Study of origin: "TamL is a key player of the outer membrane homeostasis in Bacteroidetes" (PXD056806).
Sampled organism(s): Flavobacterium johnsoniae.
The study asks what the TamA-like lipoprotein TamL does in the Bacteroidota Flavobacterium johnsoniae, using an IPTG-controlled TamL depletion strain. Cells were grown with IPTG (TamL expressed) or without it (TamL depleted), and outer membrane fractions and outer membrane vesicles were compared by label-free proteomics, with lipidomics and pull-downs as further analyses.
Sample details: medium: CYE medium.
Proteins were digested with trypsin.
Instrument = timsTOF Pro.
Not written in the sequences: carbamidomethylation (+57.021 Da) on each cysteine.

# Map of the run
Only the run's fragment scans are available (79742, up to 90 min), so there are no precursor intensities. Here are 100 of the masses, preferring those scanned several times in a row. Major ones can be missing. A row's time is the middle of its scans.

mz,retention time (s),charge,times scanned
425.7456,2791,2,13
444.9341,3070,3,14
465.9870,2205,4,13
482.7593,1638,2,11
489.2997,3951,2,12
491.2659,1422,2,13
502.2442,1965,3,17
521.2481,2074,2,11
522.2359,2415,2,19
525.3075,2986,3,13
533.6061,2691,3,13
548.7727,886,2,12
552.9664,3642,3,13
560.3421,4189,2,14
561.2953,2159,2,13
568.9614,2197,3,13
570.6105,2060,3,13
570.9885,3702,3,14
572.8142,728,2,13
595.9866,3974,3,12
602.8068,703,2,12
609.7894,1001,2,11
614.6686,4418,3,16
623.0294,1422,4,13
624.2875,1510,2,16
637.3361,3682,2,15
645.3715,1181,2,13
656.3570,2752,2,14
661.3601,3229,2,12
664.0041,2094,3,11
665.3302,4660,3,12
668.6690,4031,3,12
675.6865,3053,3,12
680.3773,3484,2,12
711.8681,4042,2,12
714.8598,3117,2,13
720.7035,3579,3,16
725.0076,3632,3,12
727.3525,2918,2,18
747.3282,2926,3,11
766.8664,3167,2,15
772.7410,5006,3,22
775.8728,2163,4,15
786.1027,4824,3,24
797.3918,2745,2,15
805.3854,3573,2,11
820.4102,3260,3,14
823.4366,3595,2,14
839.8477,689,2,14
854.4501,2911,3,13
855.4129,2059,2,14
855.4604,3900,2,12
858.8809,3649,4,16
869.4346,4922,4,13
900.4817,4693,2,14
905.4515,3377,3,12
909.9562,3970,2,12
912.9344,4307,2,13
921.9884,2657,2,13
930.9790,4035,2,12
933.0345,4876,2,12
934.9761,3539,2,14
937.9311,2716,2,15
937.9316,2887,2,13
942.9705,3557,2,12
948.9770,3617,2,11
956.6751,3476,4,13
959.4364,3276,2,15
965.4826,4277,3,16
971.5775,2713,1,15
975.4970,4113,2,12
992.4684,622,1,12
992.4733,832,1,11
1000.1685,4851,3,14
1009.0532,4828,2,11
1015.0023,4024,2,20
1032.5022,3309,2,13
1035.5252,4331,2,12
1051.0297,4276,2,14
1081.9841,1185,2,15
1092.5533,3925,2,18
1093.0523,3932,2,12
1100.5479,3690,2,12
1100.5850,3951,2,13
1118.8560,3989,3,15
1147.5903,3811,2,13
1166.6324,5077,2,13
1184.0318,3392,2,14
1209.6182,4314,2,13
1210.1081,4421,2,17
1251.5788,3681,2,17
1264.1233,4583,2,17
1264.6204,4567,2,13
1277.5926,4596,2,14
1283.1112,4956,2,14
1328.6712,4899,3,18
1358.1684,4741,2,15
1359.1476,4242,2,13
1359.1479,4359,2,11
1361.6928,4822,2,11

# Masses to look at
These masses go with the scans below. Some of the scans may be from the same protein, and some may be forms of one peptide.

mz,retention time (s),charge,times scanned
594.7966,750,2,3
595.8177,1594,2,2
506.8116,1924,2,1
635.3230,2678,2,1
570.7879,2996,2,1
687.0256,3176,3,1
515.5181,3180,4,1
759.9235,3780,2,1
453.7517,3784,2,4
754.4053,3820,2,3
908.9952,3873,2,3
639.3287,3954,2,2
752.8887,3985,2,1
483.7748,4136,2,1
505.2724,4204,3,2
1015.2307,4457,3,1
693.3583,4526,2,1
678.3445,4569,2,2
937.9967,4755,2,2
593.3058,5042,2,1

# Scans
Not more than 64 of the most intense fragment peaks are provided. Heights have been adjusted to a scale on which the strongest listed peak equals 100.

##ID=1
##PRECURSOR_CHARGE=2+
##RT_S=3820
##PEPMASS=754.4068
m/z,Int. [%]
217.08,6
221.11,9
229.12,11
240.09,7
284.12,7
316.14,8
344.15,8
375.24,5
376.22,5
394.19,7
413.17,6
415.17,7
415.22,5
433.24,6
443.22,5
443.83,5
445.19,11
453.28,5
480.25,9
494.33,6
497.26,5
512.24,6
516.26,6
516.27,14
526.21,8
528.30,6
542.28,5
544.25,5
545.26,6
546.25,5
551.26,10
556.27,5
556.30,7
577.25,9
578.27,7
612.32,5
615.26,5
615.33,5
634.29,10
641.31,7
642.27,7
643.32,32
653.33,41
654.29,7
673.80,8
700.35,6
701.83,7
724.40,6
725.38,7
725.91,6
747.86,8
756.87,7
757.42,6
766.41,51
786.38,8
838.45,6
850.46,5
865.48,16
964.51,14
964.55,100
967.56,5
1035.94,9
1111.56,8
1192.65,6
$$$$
Best hit: SLDEVVVIGYGTQK (confident)
From: SusC-like TonB-dependent receptor (Fjoh_2431, A5FH56)
Peak identities: 229.12 (int LD), 344.15 (int DEV), 376.22 (y3), 433.24 (y4), 445.19 (b4), 544.25 (b5), 643.32 (b6), 653.33 (y6), 724.40 (b7-H2O), 766.41 (y7), 865.48 (y8), 964.55 (y9), 1192.65 (y11)

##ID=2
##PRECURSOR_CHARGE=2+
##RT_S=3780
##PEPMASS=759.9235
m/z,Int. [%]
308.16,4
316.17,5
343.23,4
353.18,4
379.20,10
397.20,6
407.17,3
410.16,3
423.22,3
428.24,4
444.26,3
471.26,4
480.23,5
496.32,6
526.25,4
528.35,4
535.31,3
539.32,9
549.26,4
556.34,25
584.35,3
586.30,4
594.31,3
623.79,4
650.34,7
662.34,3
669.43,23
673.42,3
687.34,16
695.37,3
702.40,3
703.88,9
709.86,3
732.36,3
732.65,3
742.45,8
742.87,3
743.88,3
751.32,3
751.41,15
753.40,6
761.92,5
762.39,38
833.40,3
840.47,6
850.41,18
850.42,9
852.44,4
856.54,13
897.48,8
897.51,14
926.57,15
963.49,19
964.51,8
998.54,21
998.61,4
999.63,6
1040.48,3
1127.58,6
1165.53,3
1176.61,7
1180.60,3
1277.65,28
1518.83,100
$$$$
Best hit: LKTNVIYTYFTR (confident)
From: SusC-like TonB-dependent receptor (Fjoh_2431, A5FH56)
Peak identities: 343.23 (b3), 528.35 (a5), 539.32 (b5-NH3), 556.34 (b5), 586.30 (y4), 669.43 (b6), 687.34 (y5), 751.41 (p-NH3^2), 833.40 (y6-NH3), 850.41 (y6), 963.49 (y7), 1176.61 (y9), 1277.65 (y10), 1518.83 (p)

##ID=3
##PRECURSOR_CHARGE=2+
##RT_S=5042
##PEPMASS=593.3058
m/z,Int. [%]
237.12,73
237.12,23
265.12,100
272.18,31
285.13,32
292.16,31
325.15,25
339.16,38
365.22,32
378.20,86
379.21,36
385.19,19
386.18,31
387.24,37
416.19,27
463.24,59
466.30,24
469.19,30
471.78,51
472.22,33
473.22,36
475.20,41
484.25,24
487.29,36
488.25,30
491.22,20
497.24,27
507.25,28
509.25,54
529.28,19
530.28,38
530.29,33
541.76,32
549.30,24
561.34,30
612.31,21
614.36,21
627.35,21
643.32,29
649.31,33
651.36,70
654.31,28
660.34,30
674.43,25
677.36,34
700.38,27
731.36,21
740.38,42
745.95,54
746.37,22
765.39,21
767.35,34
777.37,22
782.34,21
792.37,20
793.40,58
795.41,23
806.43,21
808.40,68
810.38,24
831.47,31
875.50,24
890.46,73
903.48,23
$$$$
Best hit: TYLMGLNINF (confident)
From: SusC-like TonB-dependent receptor (Fjoh_2431, A5FH56)
Peak identities: 237.12 (a2), 265.12 (b2), 378.20 (b3), 416.19 (int MGLN), 507.25 (y4), 677.36 (y6), 765.39 (a7), 793.40 (b7), 808.40 (y7)

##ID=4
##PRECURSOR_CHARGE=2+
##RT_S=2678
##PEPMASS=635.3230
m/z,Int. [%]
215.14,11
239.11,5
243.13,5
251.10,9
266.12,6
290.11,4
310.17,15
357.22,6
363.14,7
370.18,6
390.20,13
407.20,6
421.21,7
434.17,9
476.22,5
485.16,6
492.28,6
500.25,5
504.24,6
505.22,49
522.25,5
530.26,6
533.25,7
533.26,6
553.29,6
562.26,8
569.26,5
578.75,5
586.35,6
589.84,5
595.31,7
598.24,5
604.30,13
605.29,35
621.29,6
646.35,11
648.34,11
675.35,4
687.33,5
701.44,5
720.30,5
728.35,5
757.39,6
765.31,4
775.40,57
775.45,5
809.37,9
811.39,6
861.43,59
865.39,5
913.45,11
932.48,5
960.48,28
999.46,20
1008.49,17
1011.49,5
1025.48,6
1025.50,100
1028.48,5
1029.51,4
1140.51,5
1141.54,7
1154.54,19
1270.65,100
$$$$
Best hit: KLN[Deamidated]GNFGLDYK (unlikely) or KIN[Deamidated]GNFGLDYK (unlikely)
From: SusC-like TonB-dependent receptor (Fjoh_2431, A5FH56), if the peptide is right
Peak identities (top candidate): 310.17 (y2), 357.22 (b3), 407.20 (y3-H2O), 595.31 (y5), 675.35 (b6), 913.45 (y8), 960.48 (b9), 1028.48 (y9), 1141.54 (y10)

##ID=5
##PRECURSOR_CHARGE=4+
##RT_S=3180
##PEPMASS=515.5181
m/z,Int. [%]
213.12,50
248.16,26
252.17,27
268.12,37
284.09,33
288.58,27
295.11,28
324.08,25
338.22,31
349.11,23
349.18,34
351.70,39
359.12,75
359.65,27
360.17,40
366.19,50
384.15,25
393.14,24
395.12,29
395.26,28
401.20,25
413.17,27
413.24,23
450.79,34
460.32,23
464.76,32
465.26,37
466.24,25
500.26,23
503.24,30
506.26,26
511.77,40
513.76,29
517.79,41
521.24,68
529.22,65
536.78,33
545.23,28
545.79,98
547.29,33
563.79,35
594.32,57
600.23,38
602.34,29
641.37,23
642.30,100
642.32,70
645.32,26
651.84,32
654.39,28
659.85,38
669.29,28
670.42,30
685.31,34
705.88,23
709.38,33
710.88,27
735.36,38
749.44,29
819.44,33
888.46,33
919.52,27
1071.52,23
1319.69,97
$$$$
Best hit: ENDAVLVDLGNGNHHIITK (probable)
From: Cystathionine beta-synthase (SAMN05444388_11363, A0A1M5U9R4)
Peak identities: 248.16 (y2), 359.12 (b3), 529.22 (b5), 536.78 (y10-H2O^2), 545.79 (y10^2), 602.34 (y11^2), 642.30 (b6), 659.85 (y12^2), 709.38 (y13^2), 919.52 (y8)

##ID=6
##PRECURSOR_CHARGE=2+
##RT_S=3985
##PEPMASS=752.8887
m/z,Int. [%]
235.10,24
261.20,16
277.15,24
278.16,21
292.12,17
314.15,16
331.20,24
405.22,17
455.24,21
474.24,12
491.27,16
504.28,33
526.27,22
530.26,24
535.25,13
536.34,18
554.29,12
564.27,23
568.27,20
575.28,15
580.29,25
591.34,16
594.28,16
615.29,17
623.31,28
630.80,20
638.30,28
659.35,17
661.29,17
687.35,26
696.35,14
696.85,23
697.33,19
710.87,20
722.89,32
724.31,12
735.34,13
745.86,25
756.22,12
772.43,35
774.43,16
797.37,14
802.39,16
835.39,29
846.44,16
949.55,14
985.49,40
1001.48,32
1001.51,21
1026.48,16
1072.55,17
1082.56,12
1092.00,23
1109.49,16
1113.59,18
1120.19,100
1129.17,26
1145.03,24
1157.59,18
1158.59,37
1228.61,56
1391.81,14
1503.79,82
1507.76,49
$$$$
Best hit: LYAGVNN[Deamidated]LYTFTK (possible) or LYAGVN[Deamidated]NLYTFTK (possible)
From: SusC-like TonB-dependent receptor (Fjoh_2431, A5FH56)
Peak identities (top candidate): 504.28 (b5), 659.35 (y5), 687.35 (y12-H2O^2), 696.35 (y12^2), 696.85 (y12^2 isotope), 772.43 (y6), 846.44 (b8), 1001.48 (y8), 1082.56 (y9-H2O), 1157.59 (y10), 1228.61 (y11)

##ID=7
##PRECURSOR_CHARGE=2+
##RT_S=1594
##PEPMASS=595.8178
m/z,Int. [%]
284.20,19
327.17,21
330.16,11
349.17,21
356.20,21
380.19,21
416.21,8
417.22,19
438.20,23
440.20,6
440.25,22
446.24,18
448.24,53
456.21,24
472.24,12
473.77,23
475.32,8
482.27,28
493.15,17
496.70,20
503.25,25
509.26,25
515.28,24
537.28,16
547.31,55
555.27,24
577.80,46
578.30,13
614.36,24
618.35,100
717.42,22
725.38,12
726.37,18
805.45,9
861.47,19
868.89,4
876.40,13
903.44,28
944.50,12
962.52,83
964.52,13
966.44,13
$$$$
Best hit: EVTGSVAVVDSK (confident)
From: SusC-like TonB-dependent receptor (Fjoh_2431, A5FH56)
Peak identities: 330.16 (b3), 349.17 (y3), 448.24 (y4), 456.21 (b5-H2O), 547.31 (y5), 555.27 (b6-H2O), 618.35 (y6), 717.42 (y7), 725.38 (b8-H2O), 861.47 (y9), 944.50 (y10-H2O), 962.52 (y10)

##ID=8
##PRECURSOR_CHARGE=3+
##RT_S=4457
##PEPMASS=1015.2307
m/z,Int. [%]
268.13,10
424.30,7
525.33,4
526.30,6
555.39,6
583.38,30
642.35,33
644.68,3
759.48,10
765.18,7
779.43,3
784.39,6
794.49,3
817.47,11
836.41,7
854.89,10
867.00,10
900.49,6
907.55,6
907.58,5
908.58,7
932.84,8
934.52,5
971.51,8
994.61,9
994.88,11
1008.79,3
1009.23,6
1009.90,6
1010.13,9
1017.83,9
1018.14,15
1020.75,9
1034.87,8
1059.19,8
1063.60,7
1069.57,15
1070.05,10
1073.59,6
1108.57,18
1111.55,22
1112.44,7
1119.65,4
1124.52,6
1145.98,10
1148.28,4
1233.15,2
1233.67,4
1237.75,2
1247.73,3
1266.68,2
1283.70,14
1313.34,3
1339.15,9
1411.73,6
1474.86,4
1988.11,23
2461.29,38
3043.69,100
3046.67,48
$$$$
Best hit: KDLLIPNIPVSGINGTGAPGASAPTLNAGTVK (possible)
From: SusC-like TonB-dependent receptor (Fjoh_2431, A5FH56), if the peptide is right
Peak identities: 555.39 (a5), 583.38 (b5), 642.35 (y14^2), 794.49 (b7), 907.55 (b8), 1009.23 (p-H2O^3), 1063.60 (b23-H2O^2), 1247.73 (b12), 1266.68 (y14-NH3), 1283.70 (y14), 1411.73 (y16), 1474.86 (b14), 2461.29 (y27)

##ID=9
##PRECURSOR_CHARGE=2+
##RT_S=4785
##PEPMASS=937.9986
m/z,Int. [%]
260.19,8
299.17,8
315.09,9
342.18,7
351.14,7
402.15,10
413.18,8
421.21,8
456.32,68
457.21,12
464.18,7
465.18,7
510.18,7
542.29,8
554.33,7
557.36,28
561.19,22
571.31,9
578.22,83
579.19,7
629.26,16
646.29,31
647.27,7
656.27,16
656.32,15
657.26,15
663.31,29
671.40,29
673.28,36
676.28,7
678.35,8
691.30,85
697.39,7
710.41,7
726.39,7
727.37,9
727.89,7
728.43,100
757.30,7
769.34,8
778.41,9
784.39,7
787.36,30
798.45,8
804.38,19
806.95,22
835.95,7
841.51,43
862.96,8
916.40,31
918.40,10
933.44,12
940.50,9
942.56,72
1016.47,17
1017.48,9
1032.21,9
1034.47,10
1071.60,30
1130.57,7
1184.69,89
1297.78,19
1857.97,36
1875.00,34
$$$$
Best hit: DFSNNILETIGNTPLVK (confident)
From: Cystathionine beta-synthase (SAMN05444388_11363, A0A1M5U9R4)
Peak identities: 342.18 (int NNI), 456.32 (y4), 464.18 (b4), 557.36 (y5), 561.19 (b5-NH3), 578.22 (b5), 663.31 (a6), 671.40 (y6), 673.28 (b6-H2O), 691.30 (b6), 710.41 (y7-H2O), 728.43 (y7), 787.36 (b7-NH3), 798.45 (y15-NH3^2), 804.38 (b7), 806.95 (y15^2), 841.51 (y8), 916.40 (b8-NH3), 933.44 (b8), 942.56 (y9), 1016.47 (b9-H2O), 1034.47 (b9), 1071.60 (y10), 1184.69 (y11), 1297.78 (y12)

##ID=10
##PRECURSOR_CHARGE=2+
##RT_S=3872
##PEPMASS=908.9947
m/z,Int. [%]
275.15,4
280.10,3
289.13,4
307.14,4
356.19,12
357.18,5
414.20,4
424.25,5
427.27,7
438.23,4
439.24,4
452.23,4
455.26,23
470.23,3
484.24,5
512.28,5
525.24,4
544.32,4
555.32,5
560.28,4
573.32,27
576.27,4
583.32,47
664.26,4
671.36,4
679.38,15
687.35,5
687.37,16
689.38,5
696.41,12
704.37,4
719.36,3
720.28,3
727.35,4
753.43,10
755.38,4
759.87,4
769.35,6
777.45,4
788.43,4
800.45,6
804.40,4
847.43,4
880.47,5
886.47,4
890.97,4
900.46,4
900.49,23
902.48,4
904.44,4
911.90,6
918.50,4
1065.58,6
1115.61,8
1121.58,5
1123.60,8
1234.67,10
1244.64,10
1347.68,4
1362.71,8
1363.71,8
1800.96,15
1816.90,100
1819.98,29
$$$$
Best hit: IQNVQLGYTLNPEISK (confident)
From: SusC-like TonB-dependent receptor (Fjoh_2431, A5FH56)
Peak identities: 356.19 (b3), 427.27 (a4), 438.23 (b4-NH3), 455.26 (b4), 555.32 (y5-H2O), 573.32 (y5), 583.32 (b5), 679.38 (b6-NH3), 687.37 (y6), 696.41 (b6), 753.43 (b7), 788.43 (y14^2), 800.45 (y7), 900.49 (p-NH3^2), 1121.58 (y10), 1234.67 (y11), 1362.71 (y12), 1363.71 (y12 isotope)

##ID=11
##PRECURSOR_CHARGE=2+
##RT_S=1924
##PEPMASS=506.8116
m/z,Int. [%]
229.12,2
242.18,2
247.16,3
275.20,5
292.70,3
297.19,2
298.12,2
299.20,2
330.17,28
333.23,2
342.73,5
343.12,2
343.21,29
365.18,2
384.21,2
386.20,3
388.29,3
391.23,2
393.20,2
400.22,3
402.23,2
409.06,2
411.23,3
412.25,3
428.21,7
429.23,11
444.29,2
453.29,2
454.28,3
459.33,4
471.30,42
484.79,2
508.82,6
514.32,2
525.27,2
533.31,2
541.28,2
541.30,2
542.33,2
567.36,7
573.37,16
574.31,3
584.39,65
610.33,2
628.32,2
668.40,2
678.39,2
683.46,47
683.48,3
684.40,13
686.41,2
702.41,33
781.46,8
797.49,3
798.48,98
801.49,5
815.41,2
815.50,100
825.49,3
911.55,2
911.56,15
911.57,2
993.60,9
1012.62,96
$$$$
Best hit: TLDVLKPAR (confident)
From: SusC-like TonB-dependent receptor (Fjoh_2431, A5FH56)
Peak identities: 229.12 (int LD), 242.18 (int LK), 292.70 (y5^2), 297.19 (int KPA), 330.17 (b3), 343.21 (y3), 391.23 (y7-NH3^2), 411.23 (b4-H2O), 429.23 (b4), 453.29 (y4-H2O), 454.28 (y4-NH3), 471.30 (y4), 567.36 (y5-NH3), 584.39 (y5), 683.46 (y6), 781.46 (y7-NH3), 798.48 (y7), 911.56 (y8), 1012.62 (p)

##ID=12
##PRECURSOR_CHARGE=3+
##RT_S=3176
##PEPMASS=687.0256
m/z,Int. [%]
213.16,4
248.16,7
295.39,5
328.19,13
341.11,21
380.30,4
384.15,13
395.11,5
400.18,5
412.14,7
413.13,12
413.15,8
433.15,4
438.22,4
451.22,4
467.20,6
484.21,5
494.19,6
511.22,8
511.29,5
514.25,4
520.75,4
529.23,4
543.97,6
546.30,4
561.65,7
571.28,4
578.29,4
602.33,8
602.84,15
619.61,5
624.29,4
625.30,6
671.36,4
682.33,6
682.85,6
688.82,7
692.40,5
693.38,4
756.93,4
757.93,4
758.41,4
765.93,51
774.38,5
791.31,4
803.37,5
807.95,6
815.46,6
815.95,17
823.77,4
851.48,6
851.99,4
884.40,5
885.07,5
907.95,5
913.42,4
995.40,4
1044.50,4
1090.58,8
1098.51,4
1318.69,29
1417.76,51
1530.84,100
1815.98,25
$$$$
Same neutral mass as scan 5, at another charge and at about the same time. Recurring here: scan 5's b5, y2 and y11^2.
Best hit: ENDAVLVDLGNGNHHIITK (probable)
From: Cystathionine beta-synthase (SAMN05444388_11363, A0A1M5U9R4)
Peak identities: 248.16 (y2), 328.19 (int LVD), 341.11 (b3-H2O), 400.18 (int NDAV), 413.13 (b4-NH3), 511.22 (b5-H2O), 529.23 (b5), 602.33 (y11^2), 765.93 (y14^2), 815.46 (y15^2), 1090.58 (y10), 1318.69 (y12), 1417.76 (y13), 1530.84 (y14), 1815.98 (y17)

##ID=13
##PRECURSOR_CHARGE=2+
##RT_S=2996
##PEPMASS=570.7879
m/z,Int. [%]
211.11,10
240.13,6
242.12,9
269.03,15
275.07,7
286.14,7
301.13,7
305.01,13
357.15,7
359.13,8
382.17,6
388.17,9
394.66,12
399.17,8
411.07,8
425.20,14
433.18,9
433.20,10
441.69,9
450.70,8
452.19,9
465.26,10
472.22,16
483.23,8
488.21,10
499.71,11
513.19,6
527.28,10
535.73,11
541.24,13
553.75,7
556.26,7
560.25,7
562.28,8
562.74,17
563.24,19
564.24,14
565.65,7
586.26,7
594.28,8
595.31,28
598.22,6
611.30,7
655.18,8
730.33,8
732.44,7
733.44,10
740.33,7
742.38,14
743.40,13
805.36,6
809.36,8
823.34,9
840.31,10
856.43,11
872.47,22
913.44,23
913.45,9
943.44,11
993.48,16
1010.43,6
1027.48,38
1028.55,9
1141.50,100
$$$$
Best hit: INGNFGLDYK (possible) or LNGNFGLDYK (possible)
From: SusC-like TonB-dependent receptor (Fjoh_2431, A5FH56)
Peak identities (top candidate): 211.11 (b2-NH3), 382.17 (b4-NH3), 425.20 (y3), 433.18 (int NGNF), 562.28 (p-NH3^2), 586.26 (b6-NH3), 595.31 (y5), 742.38 (y6), 856.43 (y7), 913.44 (y8), 1027.48 (y9)

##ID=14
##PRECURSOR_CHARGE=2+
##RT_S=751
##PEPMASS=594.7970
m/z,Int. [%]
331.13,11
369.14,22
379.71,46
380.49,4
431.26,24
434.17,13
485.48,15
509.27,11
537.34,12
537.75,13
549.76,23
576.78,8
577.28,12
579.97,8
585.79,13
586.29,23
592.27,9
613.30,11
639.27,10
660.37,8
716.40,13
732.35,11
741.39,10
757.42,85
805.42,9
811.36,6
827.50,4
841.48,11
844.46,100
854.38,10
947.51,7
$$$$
Best hit: GDATSPQTLGNK (probable)
From: O-acetyl-ADP-ribose deacetylase (Regulator of RNase III), contains Macro domain (SAMN05444388_10963, A0A1M5RZ34)
Peak identities: 431.26 (y4), 585.79 (p-H2O^2), 586.29 (p-NH3^2), 639.27 (b7-H2O), 660.37 (y6), 757.42 (y7), 844.46 (y8), 854.38 (b9-NH3)

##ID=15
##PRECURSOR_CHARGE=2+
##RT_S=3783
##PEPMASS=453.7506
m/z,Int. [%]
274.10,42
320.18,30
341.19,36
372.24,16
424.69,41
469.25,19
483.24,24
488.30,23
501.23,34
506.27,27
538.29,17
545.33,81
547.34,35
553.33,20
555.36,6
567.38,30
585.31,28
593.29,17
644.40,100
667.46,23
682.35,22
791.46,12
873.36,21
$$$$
Best hit: FDVGLDLK (probable)
From: SusC-like TonB-dependent receptor (Fjoh_2431, A5FH56)
Peak identities: 488.30 (y4), 545.33 (y5), 644.40 (y6)

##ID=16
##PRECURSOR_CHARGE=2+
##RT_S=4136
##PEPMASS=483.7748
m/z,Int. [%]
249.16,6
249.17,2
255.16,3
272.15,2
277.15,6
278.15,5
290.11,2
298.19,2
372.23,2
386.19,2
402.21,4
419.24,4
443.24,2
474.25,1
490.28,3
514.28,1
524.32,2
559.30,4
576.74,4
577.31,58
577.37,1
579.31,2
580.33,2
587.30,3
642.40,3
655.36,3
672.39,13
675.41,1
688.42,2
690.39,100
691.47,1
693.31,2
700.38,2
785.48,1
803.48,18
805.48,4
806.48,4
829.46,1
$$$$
Best hit: YLLSAMLR (confident)
From: SusC-like TonB-dependent receptor (Fjoh_2431, A5FH56)
Peak identities: 249.16 (a2), 277.15 (b2), 372.23 (b3-H2O), 402.21 (y3-NH3), 419.24 (y3), 490.28 (y4), 559.30 (y5-H2O), 577.31 (y5), 672.39 (y6-H2O), 690.39 (y6), 785.48 (y7-H2O), 803.48 (y7)

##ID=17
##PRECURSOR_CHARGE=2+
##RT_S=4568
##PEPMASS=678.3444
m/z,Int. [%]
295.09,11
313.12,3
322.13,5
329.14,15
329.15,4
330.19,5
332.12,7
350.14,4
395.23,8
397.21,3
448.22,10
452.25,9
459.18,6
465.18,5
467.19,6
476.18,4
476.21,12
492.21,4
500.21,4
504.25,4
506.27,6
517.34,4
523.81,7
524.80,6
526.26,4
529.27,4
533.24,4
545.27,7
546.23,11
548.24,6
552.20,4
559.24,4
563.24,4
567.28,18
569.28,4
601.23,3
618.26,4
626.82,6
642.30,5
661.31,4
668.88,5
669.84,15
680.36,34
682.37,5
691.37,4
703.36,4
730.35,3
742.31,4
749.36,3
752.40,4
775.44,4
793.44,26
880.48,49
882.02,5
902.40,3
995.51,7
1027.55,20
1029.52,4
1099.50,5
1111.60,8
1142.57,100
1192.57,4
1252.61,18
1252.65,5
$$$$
Best hit: NVDFSLIDGFTK (confident)
From: Cystathionine beta-synthase (SAMN05444388_11363, A0A1M5U9R4)
Peak identities: 329.14 (b3), 350.14 (int DFS), 395.23 (y3), 448.22 (a4), 452.25 (y4), 459.18 (b4-NH3), 476.21 (b4), 546.23 (b5-NH3), 563.24 (b5), 567.28 (y5), 669.84 (p-NH3^2), 680.36 (y6), 775.44 (y7-H2O), 793.44 (y7), 880.48 (y8), 1027.55 (y9), 1142.57 (y10), 1192.57 (b11-NH3)

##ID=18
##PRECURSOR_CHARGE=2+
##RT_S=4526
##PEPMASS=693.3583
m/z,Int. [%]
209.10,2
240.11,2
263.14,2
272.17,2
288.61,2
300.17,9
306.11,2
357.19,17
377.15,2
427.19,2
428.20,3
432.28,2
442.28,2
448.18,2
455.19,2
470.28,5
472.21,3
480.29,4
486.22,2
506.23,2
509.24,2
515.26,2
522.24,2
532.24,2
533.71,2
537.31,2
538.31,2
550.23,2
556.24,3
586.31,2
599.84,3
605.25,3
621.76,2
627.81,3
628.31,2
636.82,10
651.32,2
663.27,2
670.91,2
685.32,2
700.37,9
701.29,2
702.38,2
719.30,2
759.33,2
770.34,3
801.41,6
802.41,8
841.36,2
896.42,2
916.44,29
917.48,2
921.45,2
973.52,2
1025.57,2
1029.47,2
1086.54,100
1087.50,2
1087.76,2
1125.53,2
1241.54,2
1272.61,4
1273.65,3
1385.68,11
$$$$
Best hit: IWGIDTYGSVFK (confident)
From: Cystathionine beta-synthase (SAMN05444388_11363, A0A1M5U9R4)
Peak identities: 300.17 (b2), 357.19 (b3), 442.28 (a4), 470.28 (b4), 480.29 (y4), 515.26 (y9^2), 627.81 (y11-H2O^2), 628.31 (y11-NH3^2), 636.82 (y11^2), 700.37 (y6), 801.41 (y7), 916.44 (y8), 1086.54 (y10), 1272.61 (y11)

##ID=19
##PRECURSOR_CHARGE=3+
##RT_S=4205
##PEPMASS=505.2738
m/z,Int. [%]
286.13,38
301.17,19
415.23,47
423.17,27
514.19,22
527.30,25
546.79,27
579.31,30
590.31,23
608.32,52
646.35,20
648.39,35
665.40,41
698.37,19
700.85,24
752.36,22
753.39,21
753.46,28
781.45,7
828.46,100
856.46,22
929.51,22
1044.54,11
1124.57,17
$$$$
Against scan 18, this peptide measures about 128.10 Da heavier. Shifted by that mass, divided by the ion's charge: scan 18's y6 to 828.46 (y7 here), y7 to 929.51 (y8 here), y8 to 1044.54 (y9 here), y9^2 to 579.31 (y10^2 here), y11^2 to 700.85 (y12^2 here).
Best hit: IWGIDTYGSVFKK (confident)
From: Cystathionine beta-synthase (SAMN05444388_11363, A0A1M5U9R4)
Peak identities: 579.31 (y10^2), 665.40 (y6), 700.85 (y12^2), 828.46 (y7), 929.51 (y8), 1044.54 (y9)

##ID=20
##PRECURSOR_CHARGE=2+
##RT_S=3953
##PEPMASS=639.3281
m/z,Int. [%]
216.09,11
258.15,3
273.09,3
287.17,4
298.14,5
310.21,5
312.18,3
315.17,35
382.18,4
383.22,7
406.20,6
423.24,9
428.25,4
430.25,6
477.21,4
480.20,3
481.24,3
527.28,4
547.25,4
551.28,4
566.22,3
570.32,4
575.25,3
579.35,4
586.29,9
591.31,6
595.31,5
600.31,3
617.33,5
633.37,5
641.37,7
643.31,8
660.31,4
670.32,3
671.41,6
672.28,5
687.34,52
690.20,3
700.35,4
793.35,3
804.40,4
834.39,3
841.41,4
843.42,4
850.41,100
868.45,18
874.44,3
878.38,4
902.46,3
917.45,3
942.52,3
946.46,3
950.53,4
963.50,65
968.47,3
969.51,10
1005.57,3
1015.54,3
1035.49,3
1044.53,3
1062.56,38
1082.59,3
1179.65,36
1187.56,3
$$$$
Against scan 2, this peptide measures about 241.19 Da lighter. Shared peaks include scan 2's y4, y5, y6 and y7.
Best hit: TNVIYTYFTR (confident)
From: SusC-like TonB-dependent receptor (Fjoh_2431, A5FH56)
Peak identities: 216.09 (b2), 258.15 (y2-H2O), 287.17 (a3), 298.14 (b3-NH3), 315.17 (b3), 406.20 (y3-NH3), 423.24 (y3), 428.25 (b4), 575.25 (int YTYF), 586.29 (y4), 591.31 (b5), 670.32 (y5-NH3), 687.34 (y5), 850.41 (y6), 946.46 (y7-NH3), 963.50 (y7), 1062.56 (y8)

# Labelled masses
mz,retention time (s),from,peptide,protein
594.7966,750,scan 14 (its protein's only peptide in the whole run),GDATSPQTLGNK,"O-acetyl-ADP-ribose deacetylase (Regulator of RNase III), contains Macro domain (A0A1M5RZ34) (rests on one peptide)"
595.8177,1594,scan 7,EVTGSVAVVDSK,SusC-like TonB-dependent receptor (A5FH56)
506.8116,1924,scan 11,TLDVLKPAR,SusC-like TonB-dependent receptor (A5FH56)
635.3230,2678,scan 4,KLN[Deamidated]GNFGLDYK (only a guess),"SusC-like TonB-dependent receptor (A5FH56), if the peptide is right"
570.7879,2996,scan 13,INGNFGLDYK (I or L uncertain),SusC-like TonB-dependent receptor (A5FH56)
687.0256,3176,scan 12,ENDAVLVDLGNGNHHIITK,Cystathionine beta-synthase (A0A1M5U9R4)
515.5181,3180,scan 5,ENDAVLVDLGNGNHHIITK,Cystathionine beta-synthase (A0A1M5U9R4)
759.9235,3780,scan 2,LKTNVIYTYFTR,SusC-like TonB-dependent receptor (A5FH56)
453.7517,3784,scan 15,FDVGLDLK,SusC-like TonB-dependent receptor (A5FH56)
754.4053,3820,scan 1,SLDEVVVIGYGTQK,SusC-like TonB-dependent receptor (A5FH56)
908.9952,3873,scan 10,IQNVQLGYTLNPEISK,SusC-like TonB-dependent receptor (A5FH56)
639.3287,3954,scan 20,TNVIYTYFTR,SusC-like TonB-dependent receptor (A5FH56)
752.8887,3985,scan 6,LYAGVNN[Deamidated]LYTFTK (site uncertain),SusC-like TonB-dependent receptor (A5FH56)
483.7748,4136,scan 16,YLLSAMLR,SusC-like TonB-dependent receptor (A5FH56)
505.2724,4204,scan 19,IWGIDTYGSVFKK,Cystathionine beta-synthase (A0A1M5U9R4)
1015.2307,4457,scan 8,KDLLIPNIPVSGINGTGAPGASAPTLNAGTVK (uncertain),"SusC-like TonB-dependent receptor (A5FH56), if the peptide is right"
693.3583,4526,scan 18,IWGIDTYGSVFK,Cystathionine beta-synthase (A0A1M5U9R4)
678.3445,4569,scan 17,NVDFSLIDGFTK,Cystathionine beta-synthase (A0A1M5U9R4)
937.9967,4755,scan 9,DFSNNILETIGNTPLVK,Cystathionine beta-synthase (A0A1M5U9R4)
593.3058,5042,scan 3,TYLMGLNINF,SusC-like TonB-dependent receptor (A5FH56)

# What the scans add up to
- Scans 1, 2, 3, 6, 7, 10, 11, 13, 15, 16 and 20: 11 peptides of SusC-like TonB-dependent receptor (Fjoh_2431, A5FH56). These scans cover residues 98-111, 114-134, 348-359, 422-431, 569-576, 673-680, 938-953, 962-974 and 1002-1011 of its 1011 residues. Scans 4 and 8 may belong here too.
- Scans 5, 9, 12, 17, 18 and 19: 5 peptides of Cystathionine beta-synthase (SAMN05444388_11363, A0A1M5U9R4). These scans cover residues 2-18, 202-214, 242-253 and 427-445 of its 453 residues.